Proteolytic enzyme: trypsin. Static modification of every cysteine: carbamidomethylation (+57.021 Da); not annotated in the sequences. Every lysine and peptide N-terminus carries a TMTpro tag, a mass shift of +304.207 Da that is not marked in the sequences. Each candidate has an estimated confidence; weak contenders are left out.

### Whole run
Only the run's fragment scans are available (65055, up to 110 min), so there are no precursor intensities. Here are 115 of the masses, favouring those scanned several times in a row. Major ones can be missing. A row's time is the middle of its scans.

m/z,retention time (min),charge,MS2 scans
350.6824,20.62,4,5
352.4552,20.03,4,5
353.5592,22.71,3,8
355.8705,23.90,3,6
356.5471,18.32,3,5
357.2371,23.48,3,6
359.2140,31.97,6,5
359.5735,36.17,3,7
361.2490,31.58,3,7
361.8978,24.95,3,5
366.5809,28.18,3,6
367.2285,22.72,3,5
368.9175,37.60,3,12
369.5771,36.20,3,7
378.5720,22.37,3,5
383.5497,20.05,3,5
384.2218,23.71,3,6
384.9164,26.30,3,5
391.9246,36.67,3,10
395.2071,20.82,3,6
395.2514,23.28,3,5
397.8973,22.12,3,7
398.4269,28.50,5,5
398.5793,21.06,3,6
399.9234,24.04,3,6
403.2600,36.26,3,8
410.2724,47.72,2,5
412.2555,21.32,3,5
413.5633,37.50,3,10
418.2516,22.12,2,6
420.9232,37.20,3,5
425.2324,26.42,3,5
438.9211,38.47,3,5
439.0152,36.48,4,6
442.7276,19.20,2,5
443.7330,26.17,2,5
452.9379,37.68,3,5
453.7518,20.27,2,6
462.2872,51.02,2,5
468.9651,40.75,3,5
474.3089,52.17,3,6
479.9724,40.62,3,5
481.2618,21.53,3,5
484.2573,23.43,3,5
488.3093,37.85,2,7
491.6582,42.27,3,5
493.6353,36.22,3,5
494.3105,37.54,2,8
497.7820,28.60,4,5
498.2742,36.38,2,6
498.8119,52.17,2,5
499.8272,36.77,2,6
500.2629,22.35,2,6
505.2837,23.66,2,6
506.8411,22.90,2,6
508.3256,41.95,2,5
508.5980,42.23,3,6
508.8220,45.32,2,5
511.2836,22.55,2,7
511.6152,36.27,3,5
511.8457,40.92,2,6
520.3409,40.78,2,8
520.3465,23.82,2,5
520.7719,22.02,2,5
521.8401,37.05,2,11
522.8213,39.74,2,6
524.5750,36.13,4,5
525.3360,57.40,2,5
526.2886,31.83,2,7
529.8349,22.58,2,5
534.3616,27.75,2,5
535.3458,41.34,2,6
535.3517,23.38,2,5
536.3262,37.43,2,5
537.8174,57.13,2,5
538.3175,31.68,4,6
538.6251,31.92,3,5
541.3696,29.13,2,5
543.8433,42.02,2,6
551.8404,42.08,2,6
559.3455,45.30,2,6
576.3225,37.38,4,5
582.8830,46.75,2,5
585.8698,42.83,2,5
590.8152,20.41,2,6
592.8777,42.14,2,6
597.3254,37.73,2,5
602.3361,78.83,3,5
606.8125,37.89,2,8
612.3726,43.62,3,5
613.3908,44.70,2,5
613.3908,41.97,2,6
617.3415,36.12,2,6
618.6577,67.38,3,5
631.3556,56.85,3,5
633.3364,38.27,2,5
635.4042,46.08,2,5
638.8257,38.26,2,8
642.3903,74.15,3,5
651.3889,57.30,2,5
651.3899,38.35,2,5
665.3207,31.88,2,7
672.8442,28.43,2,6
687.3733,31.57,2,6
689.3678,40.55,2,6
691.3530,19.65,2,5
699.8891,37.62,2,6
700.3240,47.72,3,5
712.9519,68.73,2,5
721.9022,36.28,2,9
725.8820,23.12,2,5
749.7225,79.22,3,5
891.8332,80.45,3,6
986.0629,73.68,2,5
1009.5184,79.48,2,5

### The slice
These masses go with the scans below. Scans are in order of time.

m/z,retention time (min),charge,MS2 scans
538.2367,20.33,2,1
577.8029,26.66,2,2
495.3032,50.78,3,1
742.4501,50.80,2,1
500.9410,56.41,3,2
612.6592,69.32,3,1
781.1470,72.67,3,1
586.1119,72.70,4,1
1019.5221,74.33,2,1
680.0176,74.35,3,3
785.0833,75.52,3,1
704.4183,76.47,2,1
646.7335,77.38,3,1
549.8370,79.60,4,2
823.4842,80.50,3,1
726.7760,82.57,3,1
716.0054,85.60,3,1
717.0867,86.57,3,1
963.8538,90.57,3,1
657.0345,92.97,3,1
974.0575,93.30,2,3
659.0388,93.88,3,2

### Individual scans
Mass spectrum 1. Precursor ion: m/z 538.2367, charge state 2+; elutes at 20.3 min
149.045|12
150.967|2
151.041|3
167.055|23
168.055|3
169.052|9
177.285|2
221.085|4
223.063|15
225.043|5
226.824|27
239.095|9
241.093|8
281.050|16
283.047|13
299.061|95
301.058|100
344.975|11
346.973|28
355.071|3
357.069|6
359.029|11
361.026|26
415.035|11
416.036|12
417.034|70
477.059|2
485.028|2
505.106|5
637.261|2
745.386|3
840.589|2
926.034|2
Peaks accounted for: nothing assigned
Interpretation: unknown

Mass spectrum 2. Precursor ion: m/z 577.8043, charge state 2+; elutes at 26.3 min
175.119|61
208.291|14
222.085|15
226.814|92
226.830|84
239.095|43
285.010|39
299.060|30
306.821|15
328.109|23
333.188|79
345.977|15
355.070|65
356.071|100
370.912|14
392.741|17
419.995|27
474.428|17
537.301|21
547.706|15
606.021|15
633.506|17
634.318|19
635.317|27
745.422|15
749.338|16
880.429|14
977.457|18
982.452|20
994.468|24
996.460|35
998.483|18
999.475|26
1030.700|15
Peaks accounted for: nothing assigned
Interpretation: no reliable match

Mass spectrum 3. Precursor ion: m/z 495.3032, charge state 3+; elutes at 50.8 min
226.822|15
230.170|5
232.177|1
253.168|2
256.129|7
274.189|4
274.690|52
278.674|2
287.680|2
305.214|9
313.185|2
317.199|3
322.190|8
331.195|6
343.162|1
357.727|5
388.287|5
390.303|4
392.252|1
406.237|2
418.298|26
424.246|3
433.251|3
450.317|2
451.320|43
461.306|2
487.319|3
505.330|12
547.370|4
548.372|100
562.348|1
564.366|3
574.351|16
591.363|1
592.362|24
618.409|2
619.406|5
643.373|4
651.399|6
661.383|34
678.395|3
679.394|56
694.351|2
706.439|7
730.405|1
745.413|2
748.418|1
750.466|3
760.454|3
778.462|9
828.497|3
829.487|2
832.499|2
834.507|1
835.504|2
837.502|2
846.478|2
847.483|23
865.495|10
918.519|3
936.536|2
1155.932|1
Peaks accounted for: y2 at 548.372, b4 at 679.394, y2(2+) at 274.690, y1 at 451.320, b4-H2O at 661.383, b1 at 418.298, b3 at 592.362, b6-H2O at 847.483, b3-H2O at 574.351, b2 at 505.330, b6 at 865.495, intact tag at 305.214, b5 at 778.462, y4 at 706.439, internal-SAP at 256.129, a4 at 651.399, y3 at 619.406, a1 at 390.303, b2-H2O at 487.319, b5-H2O at 760.454, a5 at 750.466, a3 at 564.366, b7-H2O at 918.519, b7 at 936.536, a6 at 837.502
Interpretation: ISSSVSAPK (prob. 0.99)

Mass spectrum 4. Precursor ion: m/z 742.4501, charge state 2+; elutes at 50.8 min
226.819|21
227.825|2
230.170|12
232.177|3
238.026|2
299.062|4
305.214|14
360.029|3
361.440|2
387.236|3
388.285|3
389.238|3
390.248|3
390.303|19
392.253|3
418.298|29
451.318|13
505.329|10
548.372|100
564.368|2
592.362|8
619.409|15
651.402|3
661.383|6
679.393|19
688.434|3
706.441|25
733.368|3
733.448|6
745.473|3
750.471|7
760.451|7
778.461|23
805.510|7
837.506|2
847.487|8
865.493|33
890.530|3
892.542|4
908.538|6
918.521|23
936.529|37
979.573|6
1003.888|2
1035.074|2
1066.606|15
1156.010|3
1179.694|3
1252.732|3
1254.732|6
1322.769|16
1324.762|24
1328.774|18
The same neutral mass as scan 3, at another charge and at about the same time. Recurring here: scan 3's b4, b5, b6, b7, y1, y2, y3 and y4.
Peaks accounted for: y2 at 548.372, b7 at 936.529, b6 at 865.493, b1 at 418.298, y4 at 706.441, b5 at 778.461, b7-H2O at 918.521, b4 at 679.393, a1 at 390.303, y3 at 619.409, y8 at 1066.606, intact tag at 305.214, y1 at 451.318, b2 at 505.329, b6-H2O at 847.487, b3 at 592.362, y5 at 805.510, b5-H2O at 760.451, a5 at 750.471, y7 at 979.573, prec-H2O(2+) at 733.448, b4-H2O at 661.383, a7 at 908.538, y6 at 892.542, a4 at 651.402, y4-H2O at 688.434, a3 at 564.368
Interpretation: ISSSVSAPK (prob. 0.99)

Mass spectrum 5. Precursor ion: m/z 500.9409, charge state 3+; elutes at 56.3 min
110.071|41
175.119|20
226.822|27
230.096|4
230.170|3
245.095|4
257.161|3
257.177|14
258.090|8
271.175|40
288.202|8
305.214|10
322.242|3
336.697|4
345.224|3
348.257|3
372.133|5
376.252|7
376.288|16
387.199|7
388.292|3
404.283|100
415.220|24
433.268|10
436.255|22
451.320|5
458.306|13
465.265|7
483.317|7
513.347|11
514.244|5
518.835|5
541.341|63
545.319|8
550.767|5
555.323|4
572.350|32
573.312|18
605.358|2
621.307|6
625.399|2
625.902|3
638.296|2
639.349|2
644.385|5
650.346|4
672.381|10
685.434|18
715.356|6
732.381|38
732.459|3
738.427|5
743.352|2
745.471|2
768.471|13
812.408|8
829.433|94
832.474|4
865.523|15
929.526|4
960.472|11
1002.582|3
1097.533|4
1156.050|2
Peaks accounted for: b1 at 404.283, y7 at 829.433, b2 at 541.341, immonium H at 110.071, b2(2+) at 271.175, y6 at 732.381, y5 at 572.350, y7(2+) at 415.220, y1 at 175.119, a1 at 376.288, y4 at 458.306, a2 at 513.347, y8 at 960.472, b3 at 672.381, intact tag at 305.214, y2 at 288.202, internal-PC at 258.090, y7-NH3 at 812.408, y6-NH3 at 715.356, a3 at 644.385, b7(2+) at 550.767, internal-PCN at 372.133, y5-NH3 at 555.323, b3(2+) at 336.697, y9 at 1097.533, internal-PC-CO at 230.096
Interpretation: VHMPCNGILR (prob. 0.99)

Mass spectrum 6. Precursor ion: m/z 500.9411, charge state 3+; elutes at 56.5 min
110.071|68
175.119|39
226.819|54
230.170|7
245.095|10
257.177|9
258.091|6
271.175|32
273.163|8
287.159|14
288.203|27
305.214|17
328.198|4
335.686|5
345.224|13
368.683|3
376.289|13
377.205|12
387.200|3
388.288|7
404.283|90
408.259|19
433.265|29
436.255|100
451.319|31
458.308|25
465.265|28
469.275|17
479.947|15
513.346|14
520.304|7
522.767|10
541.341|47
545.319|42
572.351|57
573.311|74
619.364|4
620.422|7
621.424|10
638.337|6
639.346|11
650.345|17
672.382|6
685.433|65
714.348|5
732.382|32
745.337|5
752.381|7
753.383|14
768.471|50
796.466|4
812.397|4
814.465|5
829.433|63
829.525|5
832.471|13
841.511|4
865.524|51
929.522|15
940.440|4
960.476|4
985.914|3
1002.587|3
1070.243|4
The same precursor as scan 5 and at about the same time. Recurring here: scan 5's b3, y1, y2, y4, y5, y6, y7 and y8.
Peaks accounted for: b1 at 404.283, immonium H at 110.071, y7 at 829.433, y5 at 572.351, b2 at 541.341, y1 at 175.119, y6 at 732.382, b2(2+) at 271.175, y2 at 288.203, y4 at 458.308, intact tag at 305.214, a2 at 513.346, a1 at 376.289, b3 at 672.382, y8 at 960.476
Interpretation: VHMPCNGILR (prob. 0.95)

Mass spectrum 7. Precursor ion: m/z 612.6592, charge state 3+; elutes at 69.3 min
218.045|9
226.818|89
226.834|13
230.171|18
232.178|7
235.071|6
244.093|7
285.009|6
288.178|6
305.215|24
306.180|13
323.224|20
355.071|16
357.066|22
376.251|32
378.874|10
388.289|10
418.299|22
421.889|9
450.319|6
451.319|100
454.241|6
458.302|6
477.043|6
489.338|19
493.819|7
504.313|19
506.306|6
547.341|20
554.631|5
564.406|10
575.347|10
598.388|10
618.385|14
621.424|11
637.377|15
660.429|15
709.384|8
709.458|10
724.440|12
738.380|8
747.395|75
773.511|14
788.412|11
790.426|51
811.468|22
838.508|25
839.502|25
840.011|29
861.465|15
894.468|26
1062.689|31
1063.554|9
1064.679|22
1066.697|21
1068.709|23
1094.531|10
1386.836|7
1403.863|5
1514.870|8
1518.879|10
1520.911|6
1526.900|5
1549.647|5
Peaks accounted for: y1 at 451.319, b5 at 747.395, b1 at 376.251, b6 at 894.468, intact tag at 305.215, y4 at 811.468, b2 at 504.313, y2(2+) at 306.180, y3 at 724.440, b8-H2O at 1094.531, b3 at 575.347, internal-AGD at 244.093
Interpretation: AQAGDFMSLCK (prob. 0.99)

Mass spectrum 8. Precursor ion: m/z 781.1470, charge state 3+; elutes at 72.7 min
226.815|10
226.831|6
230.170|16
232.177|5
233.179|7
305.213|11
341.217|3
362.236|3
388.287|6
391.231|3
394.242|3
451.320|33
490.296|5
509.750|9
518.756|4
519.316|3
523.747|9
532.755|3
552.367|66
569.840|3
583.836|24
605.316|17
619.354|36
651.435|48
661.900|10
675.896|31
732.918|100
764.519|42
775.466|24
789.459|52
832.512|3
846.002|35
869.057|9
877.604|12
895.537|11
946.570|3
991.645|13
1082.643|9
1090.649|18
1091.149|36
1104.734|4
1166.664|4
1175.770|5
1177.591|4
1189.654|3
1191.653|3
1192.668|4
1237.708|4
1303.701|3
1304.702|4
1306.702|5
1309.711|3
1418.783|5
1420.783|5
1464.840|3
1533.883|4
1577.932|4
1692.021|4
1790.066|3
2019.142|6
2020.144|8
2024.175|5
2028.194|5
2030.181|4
Peaks accounted for: b8(2+) at 732.918, y2 at 552.367, b9(2+) at 789.459, y3 at 651.435, y4 at 764.519, b6(2+) at 619.354, b10(2+) at 846.002, y1 at 451.320, b7(2+) at 675.896, b5(2+) at 583.836, prec-NH3(3+) at 775.466, b3 at 605.316, y6 at 991.645, y5 at 877.604, b11(2+) at 895.537, intact tag at 305.213, y10(2+) at 869.057, b2 at 490.296, y8 at 1175.770, b5 at 1166.664, b6 at 1237.708, y7 at 1104.734, b4(2+) at 519.316, b8 at 1464.840, b1 at 362.236, internal-LNI at 341.217, b11 at 1790.066
Interpretation: GQDKEALNILVTK (prob. 0.99)

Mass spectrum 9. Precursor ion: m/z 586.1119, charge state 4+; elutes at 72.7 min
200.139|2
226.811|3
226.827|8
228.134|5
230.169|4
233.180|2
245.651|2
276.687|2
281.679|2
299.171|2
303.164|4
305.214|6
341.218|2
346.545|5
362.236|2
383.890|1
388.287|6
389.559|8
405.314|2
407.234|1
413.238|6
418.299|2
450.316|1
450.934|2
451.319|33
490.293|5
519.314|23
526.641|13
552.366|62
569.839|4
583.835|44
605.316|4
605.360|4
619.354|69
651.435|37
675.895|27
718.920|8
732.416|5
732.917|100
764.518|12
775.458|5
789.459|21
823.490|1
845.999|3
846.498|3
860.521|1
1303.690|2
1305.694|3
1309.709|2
The same neutral mass as scan 8, in a different charge state and at about the same time. Shared peaks include scan 8's b7(2+), b8(2+), b9(2+), b10(2+), y1, y2, y3 and y4.
Peaks accounted for: b8(2+) at 732.917, b6(2+) at 619.354, y2 at 552.366, b5(2+) at 583.835, y3 at 651.435, y1 at 451.319, b7(2+) at 675.895, b4(2+) at 519.314, b9(2+) at 789.459, y4 at 764.518, intact tag at 305.214, internal-LN at 228.134, b2 at 490.293, b3 at 605.316, b10(2+)+i at 846.498, b10(2+) at 845.999, b1 at 362.236, internal-LN-CO at 200.139, internal-ALN at 299.171, y2(2+) at 276.687, internal-LNI at 341.218
Interpretation: GQDKEALNILVTK (prob. 0.99)

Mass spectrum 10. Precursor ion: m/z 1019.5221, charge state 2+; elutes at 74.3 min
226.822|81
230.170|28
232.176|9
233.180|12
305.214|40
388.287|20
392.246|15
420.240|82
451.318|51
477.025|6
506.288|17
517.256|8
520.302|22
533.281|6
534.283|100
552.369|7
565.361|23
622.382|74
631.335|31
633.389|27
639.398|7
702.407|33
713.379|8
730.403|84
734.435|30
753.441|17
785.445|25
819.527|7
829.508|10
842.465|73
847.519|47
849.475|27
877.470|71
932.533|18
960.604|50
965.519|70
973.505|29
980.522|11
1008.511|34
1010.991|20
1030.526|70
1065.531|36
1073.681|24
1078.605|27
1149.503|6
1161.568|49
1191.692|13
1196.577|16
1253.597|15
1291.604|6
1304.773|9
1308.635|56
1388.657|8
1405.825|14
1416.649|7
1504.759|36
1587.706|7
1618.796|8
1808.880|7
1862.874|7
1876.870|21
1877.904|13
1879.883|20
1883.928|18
Peaks accounted for: b2 at 534.283, b4 at 730.403, b1 at 420.240, y3 at 622.382, y5 at 842.465, b5 at 877.470, y7 at 1030.526, y9 at 1308.635, y1 at 451.318, y8 at 1161.568, intact tag at 305.214, b7 at 1065.531, y11 at 1504.759, b6 at 1008.511, a4 at 702.407, b3 at 631.335, y6 at 973.505, a5 at 849.475, y4 at 785.445, y2 at 565.361, a2 at 506.288, b8 at 1196.577, b9 at 1253.597, a1 at 392.246, a6 at 980.522, b4-NH3 at 713.379, b2-NH3 at 517.256, y12 at 1618.796, a10 at 1388.657, b12 at 1587.706, b10 at 1416.649, y9-NH3 at 1291.604
Interpretation: DNPVFMGMGYGNK (prob. 0.99)
Probable co-eluting peptide: SQITIILPDNSTK [z=2] - b2 at 520.302, y2 at 552.369, b3 at 633.389, y3 at 639.398, b4 at 734.435, y4 at 753.441, b5 at 847.519, b6 at 960.604, y6 at 965.519, b7 at 1073.681, y7 at 1078.605, y8 at 1191.692, y9 at 1304.773, y10 at 1405.825

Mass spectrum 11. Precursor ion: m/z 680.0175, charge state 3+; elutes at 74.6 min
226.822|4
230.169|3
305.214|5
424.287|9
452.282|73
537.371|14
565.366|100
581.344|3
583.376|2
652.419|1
Peaks accounted for: y2 at 565.366, intact tag at 305.214
Interpretation: DNPVFMGMGYGNK (prob. 0.60)

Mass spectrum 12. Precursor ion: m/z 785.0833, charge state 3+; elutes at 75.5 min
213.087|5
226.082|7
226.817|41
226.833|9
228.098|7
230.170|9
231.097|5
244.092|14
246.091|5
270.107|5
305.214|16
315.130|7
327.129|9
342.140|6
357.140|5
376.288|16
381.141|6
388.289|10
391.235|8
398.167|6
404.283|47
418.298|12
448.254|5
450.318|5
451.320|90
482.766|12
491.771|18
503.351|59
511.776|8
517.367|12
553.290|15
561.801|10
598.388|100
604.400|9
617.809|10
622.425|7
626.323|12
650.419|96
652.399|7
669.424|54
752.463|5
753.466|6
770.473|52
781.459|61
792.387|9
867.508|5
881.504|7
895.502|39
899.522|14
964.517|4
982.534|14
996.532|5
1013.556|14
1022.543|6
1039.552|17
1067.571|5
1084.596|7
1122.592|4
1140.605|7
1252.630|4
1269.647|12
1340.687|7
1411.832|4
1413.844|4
Peaks accounted for: y2 at 598.388, b3 at 650.419, y1 at 451.320, b4 at 781.459, b2 at 503.351, y3 at 669.424, y4 at 770.473, b1 at 404.283, b5 at 895.502, b7 at 1039.552, intact tag at 305.214, a1 at 376.288, y6 at 1013.556, internal-NE at 244.092, y5 at 899.522, b6 at 982.534, b9 at 1269.647, internal-EAN at 315.130, y5-H2O at 881.504, a3 at 622.425, internal-NE-H2O at 226.082, y3-NH3 at 652.399, b8 at 1140.605, b10 at 1340.687, y7 at 1084.596, a4 at 753.466, internal-TE-H2O at 213.087, y4-H2O at 752.463, a5 at 867.508, internal-MN at 246.091, y6-NH3 at 996.532, y7-NH3 at 1067.571, internal-TE at 231.097, b9-NH3 at 1252.630, b8-H2O at 1122.592, b6-H2O at 964.517
Interpretation: VVFMNSGTEANETAFK (prob. 0.99)

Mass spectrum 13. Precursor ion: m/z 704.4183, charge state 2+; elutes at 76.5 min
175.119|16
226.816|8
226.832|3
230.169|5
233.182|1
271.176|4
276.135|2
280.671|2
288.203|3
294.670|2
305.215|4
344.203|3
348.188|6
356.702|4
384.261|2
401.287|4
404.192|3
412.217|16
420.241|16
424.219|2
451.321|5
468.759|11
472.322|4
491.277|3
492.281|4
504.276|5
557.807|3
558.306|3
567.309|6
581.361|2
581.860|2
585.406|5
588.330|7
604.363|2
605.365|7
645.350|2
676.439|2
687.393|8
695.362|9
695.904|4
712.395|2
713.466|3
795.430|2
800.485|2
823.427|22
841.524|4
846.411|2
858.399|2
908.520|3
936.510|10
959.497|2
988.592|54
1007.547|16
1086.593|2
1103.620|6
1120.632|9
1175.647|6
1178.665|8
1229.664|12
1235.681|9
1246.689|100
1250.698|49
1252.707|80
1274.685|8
Peaks accounted for: y8 at 988.592, b4 at 823.427, y1 at 175.119, b1 at 420.241, b6 at 1007.547, b5 at 936.510, b7 at 1120.632, b3 at 695.362, b2 at 567.309, y5 at 585.406, y7 at 841.524, y2-NH3 at 271.176, intact tag at 305.215, prec-NH3(2+) at 695.904, y4 at 472.322, y3 at 401.287, y6 at 713.466, y2 at 288.203, a5 at 908.520, internal-FQQ at 404.192, y3-NH3 at 384.261, a4 at 795.430
Interpretation: DFQQLALIR (prob. 0.99)

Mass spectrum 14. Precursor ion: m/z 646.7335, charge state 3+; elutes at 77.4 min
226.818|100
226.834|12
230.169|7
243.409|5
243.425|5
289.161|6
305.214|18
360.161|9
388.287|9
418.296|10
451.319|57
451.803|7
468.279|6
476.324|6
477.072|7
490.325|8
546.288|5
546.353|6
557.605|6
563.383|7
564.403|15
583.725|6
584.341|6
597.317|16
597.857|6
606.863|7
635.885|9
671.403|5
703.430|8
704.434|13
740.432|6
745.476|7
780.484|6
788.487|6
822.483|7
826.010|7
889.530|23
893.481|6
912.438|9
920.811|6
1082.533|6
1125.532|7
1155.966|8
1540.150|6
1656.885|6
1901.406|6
Peaks accounted for: nothing assigned
Interpretation: none found

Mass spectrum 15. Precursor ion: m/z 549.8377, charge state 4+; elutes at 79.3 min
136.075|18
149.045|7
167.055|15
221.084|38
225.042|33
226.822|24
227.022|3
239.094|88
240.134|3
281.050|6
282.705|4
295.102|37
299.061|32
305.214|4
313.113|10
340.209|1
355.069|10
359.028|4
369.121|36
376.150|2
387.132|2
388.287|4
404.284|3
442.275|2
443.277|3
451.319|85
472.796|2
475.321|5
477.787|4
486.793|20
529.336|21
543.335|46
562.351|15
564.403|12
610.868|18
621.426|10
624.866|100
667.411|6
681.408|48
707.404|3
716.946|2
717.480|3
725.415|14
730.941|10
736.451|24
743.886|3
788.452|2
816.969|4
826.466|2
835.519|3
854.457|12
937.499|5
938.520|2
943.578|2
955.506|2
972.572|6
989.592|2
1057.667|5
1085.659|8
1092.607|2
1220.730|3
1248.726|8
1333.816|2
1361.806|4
Peaks accounted for: b8(2+) at 624.866, y1 at 451.319, b9(2+) at 681.408, b7(2+) at 543.335, y4 at 736.451, b6(2+) at 486.793, immonium Y at 136.075, y2 at 564.403, b10(2+) at 730.941, y3 at 621.426, b8 at 1248.726, b7 at 1085.659, b6 at 972.572, a7 at 1057.667, y2(2+) at 282.705, b9 at 1361.806, b12(2+) at 816.969, b6-H2O(2+) at 477.787, intact tag at 305.214, b5(2+) at 443.277, a8 at 1220.730, y5 at 835.519, b11(2+) at 788.452, a9 at 1333.816
Interpretation: ERVPVSIYLVN(+0.98)GIK (prob. 0.99)

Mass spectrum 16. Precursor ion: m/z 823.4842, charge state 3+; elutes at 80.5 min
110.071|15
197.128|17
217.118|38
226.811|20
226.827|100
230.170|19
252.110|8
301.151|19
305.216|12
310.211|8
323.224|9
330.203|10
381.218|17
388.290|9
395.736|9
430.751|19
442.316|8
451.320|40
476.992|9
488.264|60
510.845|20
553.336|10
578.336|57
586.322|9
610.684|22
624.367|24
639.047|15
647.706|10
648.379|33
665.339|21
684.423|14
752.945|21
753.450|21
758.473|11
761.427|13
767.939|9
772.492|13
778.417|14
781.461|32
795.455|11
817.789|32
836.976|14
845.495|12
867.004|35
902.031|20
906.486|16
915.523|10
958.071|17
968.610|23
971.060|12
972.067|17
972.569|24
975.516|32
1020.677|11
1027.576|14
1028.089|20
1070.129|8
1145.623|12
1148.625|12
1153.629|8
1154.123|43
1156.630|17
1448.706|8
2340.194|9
Peaks accounted for: b6(2+) at 488.264, y2 at 217.118, b10(2+) at 867.004, b6 at 975.516, b3 at 624.367, b12(2+)+i at 972.569, internal-PVKEPI at 968.610, b5(2+) at 430.751, b4(2+) at 381.218, b12(2+) at 972.067, immonium H at 110.071, internal-KEPI at 772.492, b4 at 761.427, intact tag at 305.216, internal-PVKE at 758.473, b2 at 553.336, y3 at 330.203, b11(2+) at 915.523, b8(2+) at 586.322, b14(2+) at 1070.129, b8-H2O at 1153.629, internal-IPV at 310.211
Interpretation: TFAHVDPVKEPIPVIPT (prob. 0.99)

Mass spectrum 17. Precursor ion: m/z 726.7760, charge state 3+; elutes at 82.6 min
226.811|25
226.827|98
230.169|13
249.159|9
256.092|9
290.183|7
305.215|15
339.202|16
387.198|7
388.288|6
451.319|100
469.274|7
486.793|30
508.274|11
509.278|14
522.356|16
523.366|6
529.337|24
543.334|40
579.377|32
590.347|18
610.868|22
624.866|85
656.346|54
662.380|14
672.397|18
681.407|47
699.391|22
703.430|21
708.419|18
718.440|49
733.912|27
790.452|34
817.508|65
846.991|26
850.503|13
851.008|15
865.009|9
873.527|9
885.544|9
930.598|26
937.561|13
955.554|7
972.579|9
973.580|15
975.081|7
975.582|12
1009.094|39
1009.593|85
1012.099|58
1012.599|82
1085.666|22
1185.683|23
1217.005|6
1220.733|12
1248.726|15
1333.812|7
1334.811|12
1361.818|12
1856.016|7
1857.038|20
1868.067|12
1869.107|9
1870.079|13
Relative to scan 15, this peptide measures about 18.02 Da lighter. The peaks in common include that scan's b6(2+), b7, b7(2+), b8, b8(2+), b9, b9(2+) and y1. Moved by the same mass: scan 15's y4 to 718.440, y5 to 817.508.
Peaks accounted for: y1 at 451.319, b8(2+) at 624.866, y5 at 817.508, y4 at 718.440, b9(2+) at 681.407, b7(2+) at 543.334, b6(2+) at 486.793, y6 at 930.598, b7 at 1085.666, b3-NH3 at 672.397, b8 at 1248.726, intact tag at 305.215, b9 at 1361.818, a8 at 1220.733, b6 at 972.579, b5 at 885.544, b6-NH3 at 955.554, a9 at 1333.812
Interpretation: ERVPVSIYLVN(-17.03)GIK (prob. 0.70)

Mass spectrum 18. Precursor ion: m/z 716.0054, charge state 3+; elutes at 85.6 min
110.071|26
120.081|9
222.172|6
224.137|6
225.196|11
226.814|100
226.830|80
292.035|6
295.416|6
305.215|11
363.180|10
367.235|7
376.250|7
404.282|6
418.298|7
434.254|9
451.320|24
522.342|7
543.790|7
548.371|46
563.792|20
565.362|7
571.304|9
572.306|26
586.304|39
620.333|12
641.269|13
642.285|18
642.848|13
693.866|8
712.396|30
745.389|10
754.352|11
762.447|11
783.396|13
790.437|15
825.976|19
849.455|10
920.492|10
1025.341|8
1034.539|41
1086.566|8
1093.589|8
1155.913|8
Peaks accounted for: y5 at 641.269, b3 at 783.396, b2 at 620.333, y6 at 754.352, intact tag at 305.215, y3 at 363.180, immonium F at 120.081, b1 at 434.254
Interpretation: EWYFANNYIYDMGR (prob. 0.90)

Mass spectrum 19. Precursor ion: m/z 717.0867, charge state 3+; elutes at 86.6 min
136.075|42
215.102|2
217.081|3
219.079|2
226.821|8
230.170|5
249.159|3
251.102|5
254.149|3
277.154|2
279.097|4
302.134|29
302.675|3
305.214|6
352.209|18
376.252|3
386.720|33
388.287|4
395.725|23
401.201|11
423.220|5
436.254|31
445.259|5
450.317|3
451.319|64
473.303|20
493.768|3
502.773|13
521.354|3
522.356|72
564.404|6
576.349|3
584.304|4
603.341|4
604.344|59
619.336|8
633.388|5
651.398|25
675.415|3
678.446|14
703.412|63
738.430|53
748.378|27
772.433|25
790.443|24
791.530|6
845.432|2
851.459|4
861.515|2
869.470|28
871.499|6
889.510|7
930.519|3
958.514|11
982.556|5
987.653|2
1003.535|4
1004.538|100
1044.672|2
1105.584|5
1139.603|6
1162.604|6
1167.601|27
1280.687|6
Peaks accounted for: y1 at 451.319, b5 at 748.378, y3 at 678.446, b7 at 958.514, b4 at 619.336, y4 at 791.530, b9 at 1162.604, intact tag at 305.214, y2 at 564.404, b8 at 1105.584, b1 at 376.252, a7 at 930.519, b6 at 845.432, y6 at 987.653, y7 at 1044.672
Interpretation: AAGDEPLFGPVLNIK (prob. 0.99)

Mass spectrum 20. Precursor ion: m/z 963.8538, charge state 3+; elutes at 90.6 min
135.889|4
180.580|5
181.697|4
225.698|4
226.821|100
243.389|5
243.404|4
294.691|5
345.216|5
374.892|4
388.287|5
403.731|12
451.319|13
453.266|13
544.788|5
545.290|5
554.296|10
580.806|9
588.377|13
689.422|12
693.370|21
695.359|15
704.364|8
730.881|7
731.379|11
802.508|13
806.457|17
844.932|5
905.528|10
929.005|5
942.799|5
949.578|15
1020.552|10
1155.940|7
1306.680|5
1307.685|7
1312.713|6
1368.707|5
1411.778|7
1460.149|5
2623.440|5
Peaks accounted for: b4 at 693.370, b5 at 806.457, y5 at 949.578, y4 at 802.508, y1 at 451.319, y2 at 588.377, y3 at 689.422, b6 at 905.528, b7 at 1020.552, b10+i at 1307.685, y9 at 1411.778, y8 at 1312.713, b10 at 1306.680, y3(2+) at 345.216, y2(2+) at 294.691
Interpretation: SATQ(+0.98)LVDSAQTAVEYAFLTHK (prob. 0.95)

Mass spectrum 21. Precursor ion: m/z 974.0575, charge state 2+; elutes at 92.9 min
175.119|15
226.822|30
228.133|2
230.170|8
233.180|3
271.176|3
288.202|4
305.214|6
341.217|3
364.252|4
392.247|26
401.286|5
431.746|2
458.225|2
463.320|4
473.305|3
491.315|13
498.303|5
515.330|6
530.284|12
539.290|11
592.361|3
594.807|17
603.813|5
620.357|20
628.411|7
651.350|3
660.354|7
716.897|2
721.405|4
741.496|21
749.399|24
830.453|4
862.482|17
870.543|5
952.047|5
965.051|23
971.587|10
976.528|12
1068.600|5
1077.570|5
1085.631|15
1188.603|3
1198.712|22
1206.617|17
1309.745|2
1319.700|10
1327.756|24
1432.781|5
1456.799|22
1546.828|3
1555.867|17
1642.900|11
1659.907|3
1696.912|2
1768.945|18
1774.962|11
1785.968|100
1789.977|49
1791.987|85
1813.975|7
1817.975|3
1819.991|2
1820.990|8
Peaks accounted for: b1 at 392.247, y11 at 1327.756, b4 at 749.399, prec-H2O(2+) at 965.051, y10 at 1198.712, y12 at 1456.799, y6 at 741.496, b3 at 620.357, y13 at 1555.867, b5 at 862.482, b8 at 1206.617, y1 at 175.119, y9 at 1085.631, b2 at 491.315, b6 at 976.528, y8 at 971.587, b9 at 1319.700, y5 at 628.411, y4 at 515.330, intact tag at 305.214, y3 at 401.286, y7 at 870.543, y4-NH3 at 498.303, b7 at 1077.570, b10 at 1432.781, y9-NH3 at 1068.600, a2 at 463.320, a4 at 721.405, y2 at 288.202, a1 at 364.252, internal-LLN at 341.217, b11 at 1546.828, b2-H2O at 473.305, b12 at 1659.907, a3 at 592.361, b8-H2O at 1188.603, y2-NH3 at 271.176, internal-ELNT at 458.225, y11-H2O at 1309.745, internal-LN at 228.133
Interpretation: SVEELNTELLNLLR (prob. 0.99)

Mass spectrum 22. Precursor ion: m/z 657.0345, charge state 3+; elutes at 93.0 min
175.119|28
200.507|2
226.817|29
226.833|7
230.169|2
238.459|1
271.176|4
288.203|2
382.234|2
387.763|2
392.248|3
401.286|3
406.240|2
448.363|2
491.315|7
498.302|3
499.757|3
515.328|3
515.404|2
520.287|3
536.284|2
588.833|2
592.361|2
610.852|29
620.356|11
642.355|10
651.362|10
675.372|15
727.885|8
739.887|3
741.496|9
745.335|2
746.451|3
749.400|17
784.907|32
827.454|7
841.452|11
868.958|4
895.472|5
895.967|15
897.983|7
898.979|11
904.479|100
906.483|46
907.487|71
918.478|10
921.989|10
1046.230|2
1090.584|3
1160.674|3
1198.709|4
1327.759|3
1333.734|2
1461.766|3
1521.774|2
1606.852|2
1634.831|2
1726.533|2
Against scan 21, the neutral mass is about 21.98 Da heavier. Recurring here: scan 21's b2, b3, b4, y1, y2, y3, y4 and y6.
Peaks accounted for: y10(2+) at 610.852, y1 at 175.119, b4 at 749.400, y11(2+) at 675.372, b3 at 620.356, prec-NH3(3+) at 651.362, y6 at 741.496, b2 at 491.315, y2-NH3 at 271.176, y3 at 401.286, y4-NH3 at 498.302, y9-NH3 at 1090.584, b1 at 392.248, y12-NH3 at 1461.766, y4 at 515.328, y12(2+) at 739.887, a3 at 592.361, y2 at 288.203
Interpretation: SVEELNTELLNLLR with a sodium ion in place of a proton (+21.982 Da); the site is not settled (prob. 0.90)

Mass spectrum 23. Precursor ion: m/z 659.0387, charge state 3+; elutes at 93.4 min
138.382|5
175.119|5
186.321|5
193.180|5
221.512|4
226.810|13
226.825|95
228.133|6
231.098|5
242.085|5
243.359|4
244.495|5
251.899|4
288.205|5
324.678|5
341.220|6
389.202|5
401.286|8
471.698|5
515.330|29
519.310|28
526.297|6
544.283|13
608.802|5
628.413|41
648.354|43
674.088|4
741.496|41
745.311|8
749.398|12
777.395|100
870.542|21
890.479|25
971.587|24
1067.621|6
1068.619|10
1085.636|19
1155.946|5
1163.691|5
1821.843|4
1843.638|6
Compared with scan 21, this peptide measures about 27.99 Da heavier. The peaks in common include that scan's y2, y3, y4, y5, y6, y7, y8 and y9. Shifted by that mass: scan 21's b2 to 519.310, b3 to 648.354, b4 to 777.395, b5 to 890.479.
Peaks accounted for: b4 at 777.395, b3 at 648.354, y5 at 628.413, y6 at 741.496, y4 at 515.330, b2 at 519.310, b5 at 890.479, y8 at 971.587, y7 at 870.542, y9 at 1085.636, a4 at 749.398, y3 at 401.286, internal-LN at 228.133, y9-H2O at 1067.621, internal-LLN at 341.220, internal-TE at 231.098, y2 at 288.205, y1 at 175.119
Interpretation: S(+27.99)VEELNTELLNLLR (prob. 0.90)

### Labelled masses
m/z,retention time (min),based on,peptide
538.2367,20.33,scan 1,not assigned
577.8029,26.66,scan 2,not assigned
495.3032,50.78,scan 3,ISSSVSAPK
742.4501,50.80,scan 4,ISSSVSAPK
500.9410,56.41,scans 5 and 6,VHMPCNGILR
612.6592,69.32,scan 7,AQAGDFMSLCK
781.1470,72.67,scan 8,GQDKEALNILVTK
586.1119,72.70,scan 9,GQDKEALNILVTK
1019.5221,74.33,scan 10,DNPVFMGMGYGNK
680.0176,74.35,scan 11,DNPVFMGMGYGNK (uncertain)
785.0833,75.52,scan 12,VVFMNSGTEANETAFK
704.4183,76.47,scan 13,DFQQLALIR
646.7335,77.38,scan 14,not assigned
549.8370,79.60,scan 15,ERVPVSIYLVN(+0.98)GIK
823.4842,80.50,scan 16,TFAHVDPVKEPIPVIPT
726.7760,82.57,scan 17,ERVPVSIYLVN(-17.03)GIK (uncertain)
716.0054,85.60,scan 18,EWYFANNYIYDMGR
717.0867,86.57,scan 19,AAGDEPLFGPVLNIK
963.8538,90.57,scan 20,SATQ(+0.98)LVDSAQTAVEYAFLTHK
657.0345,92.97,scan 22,SVEELNTELLNLLR with a sodium ion in place of a proton (+21.982 Da); the site is not settled
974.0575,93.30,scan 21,SVEELNTELLNLLR
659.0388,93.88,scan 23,S(+27.99)VEELNTELLNLLR